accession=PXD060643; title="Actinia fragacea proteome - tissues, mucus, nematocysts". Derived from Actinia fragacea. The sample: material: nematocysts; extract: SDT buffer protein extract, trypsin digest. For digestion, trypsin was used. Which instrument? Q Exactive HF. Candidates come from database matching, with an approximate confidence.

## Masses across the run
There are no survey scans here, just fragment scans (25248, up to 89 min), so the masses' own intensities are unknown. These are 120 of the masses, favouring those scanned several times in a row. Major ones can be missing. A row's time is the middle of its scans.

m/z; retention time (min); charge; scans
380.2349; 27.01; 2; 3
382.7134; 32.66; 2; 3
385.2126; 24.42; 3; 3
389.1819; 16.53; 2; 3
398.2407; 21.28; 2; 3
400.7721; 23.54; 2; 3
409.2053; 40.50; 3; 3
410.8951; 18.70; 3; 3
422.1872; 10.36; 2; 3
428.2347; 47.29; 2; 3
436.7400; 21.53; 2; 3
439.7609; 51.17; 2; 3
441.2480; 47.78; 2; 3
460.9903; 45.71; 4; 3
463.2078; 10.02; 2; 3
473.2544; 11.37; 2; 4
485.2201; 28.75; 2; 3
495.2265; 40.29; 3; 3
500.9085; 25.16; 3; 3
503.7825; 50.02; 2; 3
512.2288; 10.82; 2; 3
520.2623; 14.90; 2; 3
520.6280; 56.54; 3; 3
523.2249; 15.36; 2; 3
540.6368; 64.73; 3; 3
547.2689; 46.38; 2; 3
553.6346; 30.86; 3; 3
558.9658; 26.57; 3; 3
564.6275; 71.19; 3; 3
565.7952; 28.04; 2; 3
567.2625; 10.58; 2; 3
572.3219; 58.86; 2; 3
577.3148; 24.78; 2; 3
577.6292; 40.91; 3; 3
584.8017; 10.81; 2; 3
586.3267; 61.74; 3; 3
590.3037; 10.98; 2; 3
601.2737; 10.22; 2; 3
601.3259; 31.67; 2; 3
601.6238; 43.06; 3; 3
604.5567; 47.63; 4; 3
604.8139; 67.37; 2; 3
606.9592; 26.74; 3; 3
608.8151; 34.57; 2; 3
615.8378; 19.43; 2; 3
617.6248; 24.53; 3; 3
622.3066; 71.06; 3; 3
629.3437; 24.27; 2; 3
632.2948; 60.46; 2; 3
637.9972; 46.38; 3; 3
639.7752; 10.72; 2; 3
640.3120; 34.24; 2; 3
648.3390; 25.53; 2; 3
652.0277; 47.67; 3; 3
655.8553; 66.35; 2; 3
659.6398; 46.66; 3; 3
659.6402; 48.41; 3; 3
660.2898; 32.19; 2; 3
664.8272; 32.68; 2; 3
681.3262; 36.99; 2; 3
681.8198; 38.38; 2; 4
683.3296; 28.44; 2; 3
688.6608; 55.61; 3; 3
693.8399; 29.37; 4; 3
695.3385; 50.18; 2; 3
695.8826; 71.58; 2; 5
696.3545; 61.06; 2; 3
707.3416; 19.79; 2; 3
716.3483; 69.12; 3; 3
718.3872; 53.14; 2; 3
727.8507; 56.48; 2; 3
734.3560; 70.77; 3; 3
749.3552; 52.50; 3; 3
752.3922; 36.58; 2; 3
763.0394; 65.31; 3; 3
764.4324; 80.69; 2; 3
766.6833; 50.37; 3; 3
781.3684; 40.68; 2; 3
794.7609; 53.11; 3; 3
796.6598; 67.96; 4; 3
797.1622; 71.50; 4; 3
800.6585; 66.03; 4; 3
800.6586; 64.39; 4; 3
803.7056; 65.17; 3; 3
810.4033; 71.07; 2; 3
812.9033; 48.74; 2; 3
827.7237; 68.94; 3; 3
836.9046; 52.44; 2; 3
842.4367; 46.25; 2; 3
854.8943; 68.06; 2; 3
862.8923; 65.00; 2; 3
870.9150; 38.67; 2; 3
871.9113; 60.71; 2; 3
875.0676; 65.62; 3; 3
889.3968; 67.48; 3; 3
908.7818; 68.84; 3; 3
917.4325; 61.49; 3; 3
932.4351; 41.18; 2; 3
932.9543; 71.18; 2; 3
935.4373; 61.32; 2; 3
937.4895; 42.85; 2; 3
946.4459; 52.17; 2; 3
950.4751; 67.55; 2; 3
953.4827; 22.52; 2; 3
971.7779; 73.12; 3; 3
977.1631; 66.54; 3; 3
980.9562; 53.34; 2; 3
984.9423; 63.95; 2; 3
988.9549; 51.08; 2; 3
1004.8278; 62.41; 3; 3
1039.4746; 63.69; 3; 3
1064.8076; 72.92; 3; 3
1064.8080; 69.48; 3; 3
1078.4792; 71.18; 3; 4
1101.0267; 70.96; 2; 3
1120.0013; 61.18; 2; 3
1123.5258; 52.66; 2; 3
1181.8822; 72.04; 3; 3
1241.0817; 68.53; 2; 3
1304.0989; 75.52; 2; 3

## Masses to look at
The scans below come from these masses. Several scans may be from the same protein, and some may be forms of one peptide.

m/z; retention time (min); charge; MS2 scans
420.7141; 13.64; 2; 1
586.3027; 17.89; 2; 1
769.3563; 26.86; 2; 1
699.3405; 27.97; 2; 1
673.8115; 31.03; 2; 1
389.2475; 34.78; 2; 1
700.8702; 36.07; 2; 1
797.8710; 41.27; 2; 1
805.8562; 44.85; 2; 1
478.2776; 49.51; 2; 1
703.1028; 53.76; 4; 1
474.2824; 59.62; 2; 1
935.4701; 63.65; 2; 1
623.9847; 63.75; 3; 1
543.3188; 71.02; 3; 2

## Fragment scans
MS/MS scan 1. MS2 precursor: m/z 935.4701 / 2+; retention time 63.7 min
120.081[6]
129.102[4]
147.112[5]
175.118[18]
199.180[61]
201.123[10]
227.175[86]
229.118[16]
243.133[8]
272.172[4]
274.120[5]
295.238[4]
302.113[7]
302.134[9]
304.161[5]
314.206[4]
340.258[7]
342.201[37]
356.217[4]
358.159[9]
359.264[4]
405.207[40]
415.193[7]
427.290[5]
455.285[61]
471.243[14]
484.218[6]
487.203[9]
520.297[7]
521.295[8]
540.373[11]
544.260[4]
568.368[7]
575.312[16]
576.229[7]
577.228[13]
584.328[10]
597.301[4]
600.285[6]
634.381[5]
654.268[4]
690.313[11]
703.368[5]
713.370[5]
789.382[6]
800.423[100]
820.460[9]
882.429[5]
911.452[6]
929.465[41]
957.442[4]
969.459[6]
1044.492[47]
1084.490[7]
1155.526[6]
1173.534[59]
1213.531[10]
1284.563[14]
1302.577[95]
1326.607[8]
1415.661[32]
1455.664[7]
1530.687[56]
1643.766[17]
Candidates: {"LLIDIEEDEPQGITER": "90%"}
From: AP-1 complex subunit gamma (LOC116289305, A0A6P8HHK9, Actinia tenebrosa)
Identified fragments: 175.118 = y1; 199.180 = a2; 201.123 = internal ID-CO; 227.175 = b2; 229.118 = internal ID; 243.133 = internal IE; 304.161 = y2; 340.258 = b3; 342.201 = internal LID; 358.159 = internal DIE; 405.207 = y3; 427.290 = a4; 455.285 = b4; 471.243 = internal IDIE; 487.203 = internal DIEE; 540.373 = a5; 568.368 = b5; 575.312 = y5; 703.368 = y6; 800.423 = y7; 911.452 = y8-H2O; 929.465 = y8; 1044.492 = y9; 1155.526 = y10-H2O; 1173.534 = y10; 1284.563 = y11-H2O; 1302.577 = y11; 1415.661 = y12; 1530.687 = y13; 1643.766 = y14

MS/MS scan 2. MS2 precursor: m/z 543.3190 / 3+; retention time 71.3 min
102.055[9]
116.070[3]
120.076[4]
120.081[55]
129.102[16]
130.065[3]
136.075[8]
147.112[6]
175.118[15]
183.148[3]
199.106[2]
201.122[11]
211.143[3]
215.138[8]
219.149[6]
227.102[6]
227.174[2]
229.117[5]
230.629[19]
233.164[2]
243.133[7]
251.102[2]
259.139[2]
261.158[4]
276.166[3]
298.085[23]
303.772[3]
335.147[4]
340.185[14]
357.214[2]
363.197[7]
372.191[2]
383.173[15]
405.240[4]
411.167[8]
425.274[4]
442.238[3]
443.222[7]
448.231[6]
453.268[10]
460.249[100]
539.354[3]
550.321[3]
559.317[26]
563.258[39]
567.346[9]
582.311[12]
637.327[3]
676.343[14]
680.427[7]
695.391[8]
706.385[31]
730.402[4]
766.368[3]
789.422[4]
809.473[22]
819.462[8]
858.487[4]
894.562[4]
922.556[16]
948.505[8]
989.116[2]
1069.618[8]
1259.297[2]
Candidates: {"KVPELIEIFVPSTR": "98%"}
From: AP-1 complex subunit gamma (LOC116289305, A0A6P8HHK9, Actinia tenebrosa)
Identified fragments: 102.055 = imm E; 120.081 = imm F; 175.118 = y1; 199.106 = internal PE-CO; 211.143 = b2-NH3; 215.138 = internal EL-CO; 227.102 = internal PE; 227.174 = internal LI; 230.629 = y4²⁺; 233.164 = internal IF-CO; 243.133 = internal EL; 259.139 = y2-NH3; 261.158 = internal IF; 276.166 = y2; 340.185 = internal PEL; 363.197 = y3; 405.240 = b7²⁺; 442.238 = y4-H2O; 443.222 = y4-NH3; 453.268 = b8-NH3²⁺; 460.249 = y4; 539.354 = a5; 550.321 = b5-NH3; 559.317 = y5; 567.346 = b5; 582.311 = internal PELIE; 680.427 = b6; 695.391 = internal PELIEI; 706.385 = y6; 809.473 = b7; 819.462 = y7; 894.562 = a8; 922.556 = b8; 948.505 = y8; 1069.618 = b9

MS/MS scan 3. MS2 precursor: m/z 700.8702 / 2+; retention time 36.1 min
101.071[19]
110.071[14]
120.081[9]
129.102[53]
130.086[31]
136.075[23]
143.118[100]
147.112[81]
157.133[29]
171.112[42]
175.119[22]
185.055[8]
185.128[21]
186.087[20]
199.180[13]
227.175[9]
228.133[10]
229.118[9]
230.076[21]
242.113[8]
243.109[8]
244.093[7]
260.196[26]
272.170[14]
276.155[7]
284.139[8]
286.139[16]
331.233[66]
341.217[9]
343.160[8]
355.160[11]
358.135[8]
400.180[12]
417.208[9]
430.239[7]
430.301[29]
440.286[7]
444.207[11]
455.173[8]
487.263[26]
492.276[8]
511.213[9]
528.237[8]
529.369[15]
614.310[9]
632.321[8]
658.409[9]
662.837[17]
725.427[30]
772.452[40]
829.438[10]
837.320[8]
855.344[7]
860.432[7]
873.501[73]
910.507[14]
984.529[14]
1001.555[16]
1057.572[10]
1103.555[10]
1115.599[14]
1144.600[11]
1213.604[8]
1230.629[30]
Candidates: {"GQASFGQPVVSAPR": "90%"}
From: Structural maintenance of chromosomes flexible hinge domain-containing protein 1-like isoform X1 (LOC116290087, A0A6P8HJR6, Actinia tenebrosa)
Identified fragments: 101.071 = imm Q; 120.081 = imm F; 175.119 = y1; 186.087 = b2; 272.170 = y2; 430.239 = y4; 725.427 = y7; 910.507 = y9; 1057.572 = y10; 1144.600 = y11

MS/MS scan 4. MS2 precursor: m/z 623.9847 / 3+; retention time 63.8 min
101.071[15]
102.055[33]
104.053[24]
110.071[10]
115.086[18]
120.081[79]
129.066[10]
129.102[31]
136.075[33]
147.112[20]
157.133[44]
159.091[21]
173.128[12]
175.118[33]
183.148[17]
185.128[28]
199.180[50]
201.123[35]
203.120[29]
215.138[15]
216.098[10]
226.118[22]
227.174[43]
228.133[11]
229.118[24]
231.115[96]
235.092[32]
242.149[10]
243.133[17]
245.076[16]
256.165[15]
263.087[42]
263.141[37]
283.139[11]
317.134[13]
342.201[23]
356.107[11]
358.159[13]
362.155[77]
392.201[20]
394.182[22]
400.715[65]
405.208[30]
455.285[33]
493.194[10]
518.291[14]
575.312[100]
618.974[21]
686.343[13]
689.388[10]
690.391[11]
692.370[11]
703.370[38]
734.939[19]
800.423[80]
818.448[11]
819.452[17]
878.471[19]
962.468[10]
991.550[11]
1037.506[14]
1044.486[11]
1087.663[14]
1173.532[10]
The same neutral mass as scan 1, at another charge and at about the same time. The peaks in common include scan 1's b4, y1, y3, y5, y6, y7, y9 and y10.
Candidates: {"LLIDIEEDEPQGITER": "99%"}
From: AP-1 complex subunit gamma (LOC116289305, A0A6P8HHK9, Actinia tenebrosa)
Identified fragments: 101.071 = imm Q; 102.055 = imm E; 175.118 = y1; 199.180 = a2; 227.174 = b2; 283.139 = internal PQG; 342.201 = internal LID; 358.159 = internal DIE; 392.201 = y7-NH3²⁺; 400.715 = y7²⁺; 405.208 = y3; 455.285 = b4; 518.291 = y4; 575.312 = y5; 686.343 = y6-NH3; 703.370 = y6; 800.423 = y7; 1044.486 = y9; 1173.532 = y10

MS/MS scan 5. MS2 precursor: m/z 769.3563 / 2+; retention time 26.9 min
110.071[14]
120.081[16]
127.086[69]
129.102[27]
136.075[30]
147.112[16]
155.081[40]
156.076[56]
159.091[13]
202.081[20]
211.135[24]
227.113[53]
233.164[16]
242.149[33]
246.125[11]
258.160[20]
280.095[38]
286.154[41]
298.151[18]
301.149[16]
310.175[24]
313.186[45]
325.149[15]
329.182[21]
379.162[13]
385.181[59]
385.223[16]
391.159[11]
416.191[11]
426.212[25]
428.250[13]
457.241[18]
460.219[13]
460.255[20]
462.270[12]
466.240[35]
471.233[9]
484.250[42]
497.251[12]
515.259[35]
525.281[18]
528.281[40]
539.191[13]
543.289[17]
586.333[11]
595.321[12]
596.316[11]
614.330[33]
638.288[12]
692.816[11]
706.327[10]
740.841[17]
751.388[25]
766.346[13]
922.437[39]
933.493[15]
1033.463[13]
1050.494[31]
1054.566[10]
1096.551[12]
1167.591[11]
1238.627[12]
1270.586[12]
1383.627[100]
Candidates: {"GPP(ox)GYQGVQGDAGYR": "90%"}
From: Uncharacterized protein LOC116300057 (LOC116300057, A0A6P8IBJ3, Actinia tenebrosa)
Identified fragments: 127.086 = a2; 136.075 = imm Y; 155.081 = b2; 325.149 = b4; 466.240 = y4; 638.288 = y6; 740.841 = y14²⁺; 766.346 = y7; 922.437 = y9; 1033.463 = y10-NH3; 1050.494 = y10; 1270.586 = y12; 1383.627 = y13

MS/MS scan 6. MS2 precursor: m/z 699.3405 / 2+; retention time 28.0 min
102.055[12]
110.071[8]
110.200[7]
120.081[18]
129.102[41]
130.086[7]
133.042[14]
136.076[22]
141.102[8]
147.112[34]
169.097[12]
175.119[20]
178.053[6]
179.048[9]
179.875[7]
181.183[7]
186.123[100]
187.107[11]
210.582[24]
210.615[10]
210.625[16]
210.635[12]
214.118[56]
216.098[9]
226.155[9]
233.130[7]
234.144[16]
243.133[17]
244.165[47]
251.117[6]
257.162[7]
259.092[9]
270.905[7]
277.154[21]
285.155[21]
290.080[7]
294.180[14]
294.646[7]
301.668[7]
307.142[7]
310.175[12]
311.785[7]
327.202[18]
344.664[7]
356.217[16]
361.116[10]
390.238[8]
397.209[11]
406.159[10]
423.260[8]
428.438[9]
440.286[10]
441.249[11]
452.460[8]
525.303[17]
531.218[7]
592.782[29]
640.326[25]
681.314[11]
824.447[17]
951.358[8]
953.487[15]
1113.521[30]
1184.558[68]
Candidates: {"NVAC(cam)EAIDKYSK": "99%"}
From: Peptidase M20 domain-containing protein 2 (LOC116304721, A0A6P8IWG2, Actinia tenebrosa)
Identified fragments: 102.055 = imm E; 129.102 = y1-H2O; 130.086 = y1-NH3; 133.042 = imm C(cam); 136.076 = imm Y; 147.112 = y1; 186.123 = a2; 214.118 = b2; 234.144 = y2; 257.162 = a3; 285.155 = b3; 290.080 = internal C(cam)E; 361.116 = internal AC(cam)E; 397.209 = y3; 525.303 = y4; 592.782 = y10²⁺; 640.326 = y5; 824.447 = y7; 953.487 = y8; 1113.521 = y9; 1184.558 = y10

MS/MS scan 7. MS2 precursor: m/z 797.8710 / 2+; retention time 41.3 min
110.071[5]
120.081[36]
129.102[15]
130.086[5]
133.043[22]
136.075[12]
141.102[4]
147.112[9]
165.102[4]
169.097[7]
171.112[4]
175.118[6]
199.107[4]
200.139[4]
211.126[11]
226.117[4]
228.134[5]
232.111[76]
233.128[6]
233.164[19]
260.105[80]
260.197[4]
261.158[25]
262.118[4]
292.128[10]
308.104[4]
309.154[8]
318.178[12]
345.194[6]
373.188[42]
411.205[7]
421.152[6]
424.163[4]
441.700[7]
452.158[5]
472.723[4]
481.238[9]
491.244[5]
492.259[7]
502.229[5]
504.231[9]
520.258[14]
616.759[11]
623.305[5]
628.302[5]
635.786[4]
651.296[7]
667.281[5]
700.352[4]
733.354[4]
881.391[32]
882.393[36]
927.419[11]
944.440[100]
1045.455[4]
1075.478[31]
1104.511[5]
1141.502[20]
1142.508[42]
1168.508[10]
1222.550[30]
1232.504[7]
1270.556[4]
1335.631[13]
Candidates: {"C(cam)VIFMPNNQSQEK": "99%"}
From: Cysteine synthase 1 (LOC116306710, A0A6P8J5B4, Actinia tenebrosa)
Identified fragments: 120.081 = imm F; 129.102 = y1-H2O; 130.086 = y1-NH3; 133.043 = a1; 147.112 = y1; 232.111 = a2; 233.164 = internal IF-CO; 260.105 = b2; 261.158 = internal IF; 345.194 = a3; 373.188 = b3; 472.723 = y8²⁺; 491.244 = y4; 492.259 = a4; 520.258 = b4; 623.305 = a5; 651.296 = b5; 927.419 = y8-NH3; 944.440 = y8; 1075.478 = y9; 1222.550 = y10; 1335.631 = y11
Likely interfering peptide: SGFC(cam)PYPGGATC(cam)YR, charge 2, m/z 796.83; its peaks: 175.118 = y1; 292.128 = b3; 452.158 = b4; 881.391 = y8; 1141.502 = y10

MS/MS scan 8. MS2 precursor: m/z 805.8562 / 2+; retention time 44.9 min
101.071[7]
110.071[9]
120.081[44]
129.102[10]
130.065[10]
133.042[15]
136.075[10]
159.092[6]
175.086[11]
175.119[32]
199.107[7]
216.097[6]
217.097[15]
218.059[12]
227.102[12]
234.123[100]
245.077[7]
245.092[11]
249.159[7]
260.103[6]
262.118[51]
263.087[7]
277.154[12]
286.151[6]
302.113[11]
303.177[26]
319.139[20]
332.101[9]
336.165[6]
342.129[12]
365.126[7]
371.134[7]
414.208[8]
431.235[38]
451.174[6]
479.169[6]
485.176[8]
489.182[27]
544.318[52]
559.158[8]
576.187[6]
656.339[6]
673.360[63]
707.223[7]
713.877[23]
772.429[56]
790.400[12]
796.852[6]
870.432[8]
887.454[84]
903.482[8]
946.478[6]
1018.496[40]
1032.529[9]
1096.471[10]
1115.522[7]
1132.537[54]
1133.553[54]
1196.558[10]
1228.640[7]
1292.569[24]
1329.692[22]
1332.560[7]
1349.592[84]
Candidates: {"NFGC(cam)NMDVELQQR": "99%"}
From: AP-1 complex subunit gamma (LOC116289305, A0A6P8HHK9, Actinia tenebrosa)
Identified fragments: 101.071 = imm Q; 120.081 = imm F; 133.042 = imm C(cam); 175.119 = y1; 218.059 = internal GC(cam); 234.123 = a2; 245.092 = b2-NH3; 262.118 = b2; 286.151 = y2-NH3; 302.113 = b3-NH3; 303.177 = y2; 319.139 = b3; 332.101 = internal GC(cam)N; 365.126 = internal FGC(cam); 414.208 = y3-NH3; 431.235 = y3; 451.174 = a4; 479.169 = b4; 544.318 = y4; 576.187 = b5-NH3; 656.339 = y5-NH3; 673.360 = y5; 707.223 = b6-NH3; 772.429 = y6; 796.852 = parent-H2O²⁺; 870.432 = y7-NH3; 887.454 = y7; 1018.496 = y8; 1132.537 = y9; 1292.569 = y10; 1332.560 = y11-NH3; 1349.592 = y11

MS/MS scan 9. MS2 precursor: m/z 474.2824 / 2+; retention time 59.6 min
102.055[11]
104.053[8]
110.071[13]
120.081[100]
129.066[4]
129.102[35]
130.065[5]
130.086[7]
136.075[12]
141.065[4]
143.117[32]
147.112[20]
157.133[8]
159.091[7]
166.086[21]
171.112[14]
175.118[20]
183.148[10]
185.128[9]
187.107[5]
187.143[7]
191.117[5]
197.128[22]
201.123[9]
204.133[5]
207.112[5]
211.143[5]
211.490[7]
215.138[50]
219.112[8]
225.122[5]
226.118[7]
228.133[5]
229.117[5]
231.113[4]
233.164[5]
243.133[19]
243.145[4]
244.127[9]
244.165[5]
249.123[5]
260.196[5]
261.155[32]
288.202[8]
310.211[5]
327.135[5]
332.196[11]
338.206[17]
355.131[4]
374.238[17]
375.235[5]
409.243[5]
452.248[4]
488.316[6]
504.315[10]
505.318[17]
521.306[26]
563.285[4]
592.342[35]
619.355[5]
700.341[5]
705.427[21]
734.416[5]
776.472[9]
Candidates: {"ELLAFLNK": "99%"}
From: AP-1 complex subunit gamma (LOC116289305, A0A6P8HHK9, Actinia tenebrosa)
Identified fragments: 102.055 = a1; 120.081 = imm F; 129.102 = y1-H2O; 130.086 = y1-NH3; 147.112 = y1; 157.133 = internal LA-CO; 185.128 = internal LA; 191.117 = internal AF-CO; 215.138 = a2; 219.112 = internal AF; 225.122 = b2-H2O; 228.133 = internal LN; 243.133 = b2; 243.145 = y2-H2O; 244.127 = y2-NH3; 261.155 = y2; 332.196 = internal LAF; 338.206 = b3-H2O; 374.238 = y3; 409.243 = b4-H2O; 521.306 = y4; 592.342 = y5; 705.427 = y6

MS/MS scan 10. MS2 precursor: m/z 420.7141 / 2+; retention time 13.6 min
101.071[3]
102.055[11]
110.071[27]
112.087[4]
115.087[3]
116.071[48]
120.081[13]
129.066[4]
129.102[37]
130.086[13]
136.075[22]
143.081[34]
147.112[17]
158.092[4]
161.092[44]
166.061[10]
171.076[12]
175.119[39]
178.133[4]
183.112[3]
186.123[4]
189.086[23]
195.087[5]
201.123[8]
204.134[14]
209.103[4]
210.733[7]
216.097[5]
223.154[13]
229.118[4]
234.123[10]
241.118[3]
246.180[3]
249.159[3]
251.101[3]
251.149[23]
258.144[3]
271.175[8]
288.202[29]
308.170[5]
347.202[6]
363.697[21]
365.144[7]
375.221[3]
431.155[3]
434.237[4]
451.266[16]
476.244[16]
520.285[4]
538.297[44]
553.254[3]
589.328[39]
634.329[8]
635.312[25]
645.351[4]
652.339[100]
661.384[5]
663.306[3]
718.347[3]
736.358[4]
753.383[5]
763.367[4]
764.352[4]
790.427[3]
Candidates: {"STNSYIR": "99%"}
From: AP-1 complex subunit gamma (LOC116289305, A0A6P8HHK9, Actinia tenebrosa)
Identified fragments: 112.087 = imm R-NH3; 136.075 = imm Y; 158.092 = y1-NH3; 161.092 = a2; 171.076 = b2-H2O; 175.119 = y1; 189.086 = b2; 216.097 = internal TN; 251.101 = internal SY; 271.175 = y2-NH3; 288.202 = y2; 365.144 = internal NSY; 434.237 = y3-NH3; 451.266 = y3; 520.285 = y4-H2O; 538.297 = y4; 634.329 = y5-H2O; 635.312 = y5-NH3; 652.339 = y5; 736.358 = y6-NH3; 753.383 = y6

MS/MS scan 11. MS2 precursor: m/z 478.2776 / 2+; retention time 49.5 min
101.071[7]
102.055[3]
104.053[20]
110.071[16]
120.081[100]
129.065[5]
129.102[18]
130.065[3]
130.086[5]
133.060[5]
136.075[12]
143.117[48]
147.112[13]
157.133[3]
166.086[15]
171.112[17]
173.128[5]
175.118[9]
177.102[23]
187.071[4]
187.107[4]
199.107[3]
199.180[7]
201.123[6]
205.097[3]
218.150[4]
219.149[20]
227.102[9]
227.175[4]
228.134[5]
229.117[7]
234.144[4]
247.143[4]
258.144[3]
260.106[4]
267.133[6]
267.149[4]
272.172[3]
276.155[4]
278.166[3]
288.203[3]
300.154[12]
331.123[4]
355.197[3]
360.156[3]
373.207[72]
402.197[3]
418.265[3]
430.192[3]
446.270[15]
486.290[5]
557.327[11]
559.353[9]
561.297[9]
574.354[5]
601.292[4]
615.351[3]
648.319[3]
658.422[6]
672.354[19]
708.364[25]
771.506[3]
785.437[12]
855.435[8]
Candidates: {"GLLDAIPEK": "99%"}
From: Cysteine synthase 1 (LOC116306710, A0A6P8J5B4, Actinia tenebrosa)
Identified fragments: 102.055 = imm E; 129.102 = y1-H2O; 130.086 = y1-NH3; 143.117 = a2; 147.112 = y1; 171.112 = b2; 258.144 = y2-H2O; 276.155 = y2; 300.154 = internal LDA; 355.197 = y3-H2O; 373.207 = y3; 486.290 = y4; 557.327 = y5; 672.354 = y6; 785.437 = y7

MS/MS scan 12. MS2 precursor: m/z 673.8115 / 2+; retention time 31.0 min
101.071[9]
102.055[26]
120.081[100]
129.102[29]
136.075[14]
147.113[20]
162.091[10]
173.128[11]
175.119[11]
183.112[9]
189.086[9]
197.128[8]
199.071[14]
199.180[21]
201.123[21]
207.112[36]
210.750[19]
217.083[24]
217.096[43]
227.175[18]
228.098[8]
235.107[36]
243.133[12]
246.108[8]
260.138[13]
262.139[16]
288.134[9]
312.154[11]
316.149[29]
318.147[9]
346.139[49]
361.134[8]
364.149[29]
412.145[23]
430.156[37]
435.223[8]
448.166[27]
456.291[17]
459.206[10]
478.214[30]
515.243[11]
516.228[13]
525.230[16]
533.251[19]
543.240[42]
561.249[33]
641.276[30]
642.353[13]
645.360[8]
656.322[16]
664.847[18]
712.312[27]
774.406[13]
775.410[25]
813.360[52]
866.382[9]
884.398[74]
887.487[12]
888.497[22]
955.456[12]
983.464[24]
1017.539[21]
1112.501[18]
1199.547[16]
Candidates: {"FSEVATAYSEDK": "99%"}
From: Peptidyl-prolyl cis-trans isomerase (LOC116286359, A0A6P8H001, Actinia tenebrosa)
Identified fragments: 102.055 = imm E; 120.081 = imm F; 129.102 = y1-H2O; 136.075 = imm Y; 147.113 = y1; 189.086 = internal SE-CO; 199.071 = internal SE-H2O; 207.112 = a2; 217.083 = internal SE; 217.096 = b2-H2O; 235.107 = b2; 262.139 = y2; 316.149 = internal SEV; 346.139 = b3-H2O; 364.149 = b3; 478.214 = y4; 641.276 = y5; 712.312 = y6; 813.360 = y7; 866.382 = y8-H2O; 884.398 = y8; 983.464 = y9; 1112.501 = y10; 1199.547 = y11

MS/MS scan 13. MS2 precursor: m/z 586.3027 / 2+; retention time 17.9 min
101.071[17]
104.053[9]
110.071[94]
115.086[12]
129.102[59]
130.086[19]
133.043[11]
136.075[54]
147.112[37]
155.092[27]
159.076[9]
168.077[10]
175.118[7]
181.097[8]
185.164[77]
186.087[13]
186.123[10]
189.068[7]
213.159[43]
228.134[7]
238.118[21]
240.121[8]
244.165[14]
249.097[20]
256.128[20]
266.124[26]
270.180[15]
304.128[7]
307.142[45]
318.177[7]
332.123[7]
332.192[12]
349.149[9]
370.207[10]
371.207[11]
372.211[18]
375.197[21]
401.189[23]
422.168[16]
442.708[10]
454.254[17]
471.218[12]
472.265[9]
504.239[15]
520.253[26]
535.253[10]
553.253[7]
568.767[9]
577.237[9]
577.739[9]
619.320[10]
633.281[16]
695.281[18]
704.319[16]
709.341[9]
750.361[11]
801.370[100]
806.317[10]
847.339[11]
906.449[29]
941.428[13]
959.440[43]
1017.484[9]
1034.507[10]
Candidates: {"VLGTPAEEGGGGK": "99%"}
From: Peptidase M20 domain-containing protein 2 (LOC116304721, A0A6P8IWG2, Actinia tenebrosa)
Identified fragments: 129.102 = y1-H2O; 130.086 = y1-NH3; 147.112 = y1; 185.164 = a2; 186.123 = y2-H2O; 213.159 = b2; 238.118 = internal GTP-H2O; 256.128 = internal GTP; 270.180 = b3; 318.177 = y4; 375.197 = y5; 401.189 = y9²⁺; 442.708 = y10-H2O²⁺; 471.218 = y11-H2O²⁺; 504.239 = y6; 633.281 = y7; 704.319 = y8; 801.370 = y9; 941.428 = y11-H2O; 959.440 = y11
Likely interfering peptide: QGYQC(cam)IDC(cam)K, charge 2, m/z 586.25; its peaks: 186.087 = b2; 307.142 = y2; 349.149 = b3; 422.168 = y3; 535.253 = y4; 695.281 = y5

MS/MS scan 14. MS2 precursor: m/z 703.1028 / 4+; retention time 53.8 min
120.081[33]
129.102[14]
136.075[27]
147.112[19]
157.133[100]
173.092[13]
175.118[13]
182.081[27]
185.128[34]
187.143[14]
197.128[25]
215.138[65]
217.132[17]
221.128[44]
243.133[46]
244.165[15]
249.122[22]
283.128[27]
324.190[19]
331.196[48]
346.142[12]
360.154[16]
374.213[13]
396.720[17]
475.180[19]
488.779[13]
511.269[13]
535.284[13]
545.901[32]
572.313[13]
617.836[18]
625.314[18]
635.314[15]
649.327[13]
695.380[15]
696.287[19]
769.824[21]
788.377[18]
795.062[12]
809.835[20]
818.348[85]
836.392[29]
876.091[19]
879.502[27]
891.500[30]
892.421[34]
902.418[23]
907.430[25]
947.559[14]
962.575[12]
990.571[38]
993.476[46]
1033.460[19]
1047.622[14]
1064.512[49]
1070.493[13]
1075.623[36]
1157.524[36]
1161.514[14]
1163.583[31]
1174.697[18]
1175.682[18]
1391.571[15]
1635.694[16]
Candidates: {"ALGADVRPVPVVPFDDQMNYNHQAR": "99%"}
From: Cysteine synthase 1 (LOC116306710, A0A6P8J5B4, Actinia tenebrosa)
Identified fragments: 120.081 = imm F; 136.075 = imm Y; 157.133 = a2; 175.118 = y1; 185.128 = b2; 360.154 = internal PFD; 374.213 = y3; 475.180 = internal PFDD; 488.779 = b10²⁺; 511.269 = y4; 545.901 = y13³⁺; 625.314 = y5; 696.287 = y11²⁺; 769.824 = y12²⁺; 788.377 = y6; 809.835 = y13-NH3²⁺; 818.348 = y13²⁺; 879.502 = b9; 902.418 = y7; 1033.460 = y8; 1047.622 = a11; 1075.623 = b11; 1161.514 = y9; 1174.697 = b12; 1391.571 = y11; 1635.694 = y13

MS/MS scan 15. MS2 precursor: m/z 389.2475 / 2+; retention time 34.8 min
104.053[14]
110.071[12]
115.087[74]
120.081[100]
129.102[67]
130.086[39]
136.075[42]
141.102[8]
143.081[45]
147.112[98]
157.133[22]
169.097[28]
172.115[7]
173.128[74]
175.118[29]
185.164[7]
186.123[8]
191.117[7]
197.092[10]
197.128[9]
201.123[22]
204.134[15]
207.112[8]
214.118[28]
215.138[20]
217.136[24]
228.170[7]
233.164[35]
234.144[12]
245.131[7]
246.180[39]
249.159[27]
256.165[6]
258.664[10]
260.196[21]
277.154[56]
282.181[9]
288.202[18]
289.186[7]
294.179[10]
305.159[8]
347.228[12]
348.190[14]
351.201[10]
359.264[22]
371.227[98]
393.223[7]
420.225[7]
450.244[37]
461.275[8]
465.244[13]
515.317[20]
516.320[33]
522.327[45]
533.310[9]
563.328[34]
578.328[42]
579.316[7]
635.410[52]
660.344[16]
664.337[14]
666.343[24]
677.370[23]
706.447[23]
Candidates: {"AALYLVK": "99%"}
From: Cysteine synthase 1 (LOC116306710, A0A6P8J5B4, Actinia tenebrosa)
Identified fragments: 115.087 = a2; 129.102 = y1-H2O; 130.086 = y1-NH3; 136.075 = imm Y; 143.081 = b2; 147.112 = y1; 228.170 = a3; 246.180 = y2; 256.165 = b3; 348.190 = internal ALY; 359.264 = y3; 461.275 = internal ALYL; 522.327 = y4; 635.410 = y5; 706.447 = y6

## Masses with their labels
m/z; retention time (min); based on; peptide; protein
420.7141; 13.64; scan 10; STNSYIR; AP-1 complex subunit gamma (A0A6P8HHK9)
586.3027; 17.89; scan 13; VLGTPAEEGGGGK; Peptidase M20 domain-containing protein 2 (A0A6P8IWG2)
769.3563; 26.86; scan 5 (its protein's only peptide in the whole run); GPP(ox)GYQGVQGDAGYR; Uncharacterized protein LOC116300057 (A0A6P8IBJ3) (rests on one peptide)
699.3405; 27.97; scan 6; NVAC(cam)EAIDKYSK; Peptidase M20 domain-containing protein 2 (A0A6P8IWG2)
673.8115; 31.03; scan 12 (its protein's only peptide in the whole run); FSEVATAYSEDK; Peptidyl-prolyl cis-trans isomerase (A0A6P8H001) (rests on one peptide)
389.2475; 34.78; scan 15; AALYLVK; Cysteine synthase 1 (A0A6P8J5B4)
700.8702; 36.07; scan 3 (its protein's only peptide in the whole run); GQASFGQPVVSAPR; Structural maintenance of chromosomes flexible hinge domain-containing protein 1-like isoform X1 (A0A6P8HJR6) (rests on one peptide)
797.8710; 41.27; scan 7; C(cam)VIFMPNNQSQEK; Cysteine synthase 1 (A0A6P8J5B4)
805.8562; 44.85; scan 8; NFGC(cam)NMDVELQQR; AP-1 complex subunit gamma (A0A6P8HHK9)
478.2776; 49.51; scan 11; GLLDAIPEK; Cysteine synthase 1 (A0A6P8J5B4)
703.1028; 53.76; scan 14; ALGADVRPVPVVPFDDQMNYNHQAR; Cysteine synthase 1 (A0A6P8J5B4)
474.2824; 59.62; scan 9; ELLAFLNK; AP-1 complex subunit gamma (A0A6P8HHK9)
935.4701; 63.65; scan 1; LLIDIEEDEPQGITER; AP-1 complex subunit gamma (A0A6P8HHK9)
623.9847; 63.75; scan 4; LLIDIEEDEPQGITER; AP-1 complex subunit gamma (A0A6P8HHK9)
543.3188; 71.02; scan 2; KVPELIEIFVPSTR; AP-1 complex subunit gamma (A0A6P8HHK9)

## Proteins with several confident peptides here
- Scans 1, 2, 4, 8, 9 and 10: 5 peptides of AP-1 complex subunit gamma (LOC116289305, A0A6P8HHK9, Actinia tenebrosa). These scans cover residues 148-154, 167-180, 384-391, 487-502 and 549-561 of its 836 residues.
- Scans 6 and 13: 2 peptides of Peptidase M20 domain-containing protein 2 (LOC116304721, A0A6P8IWG2, Actinia tenebrosa). These scans cover residues 9-20 and 127-139 of its 395 residues.
- Scans 7, 11, 14 and 15: 4 peptides of Cysteine synthase 1 (LOC116306710, A0A6P8J5B4, Actinia tenebrosa). These scans cover residues 74-80, 117-129, 135-159 and 348-356 of its 362 residues.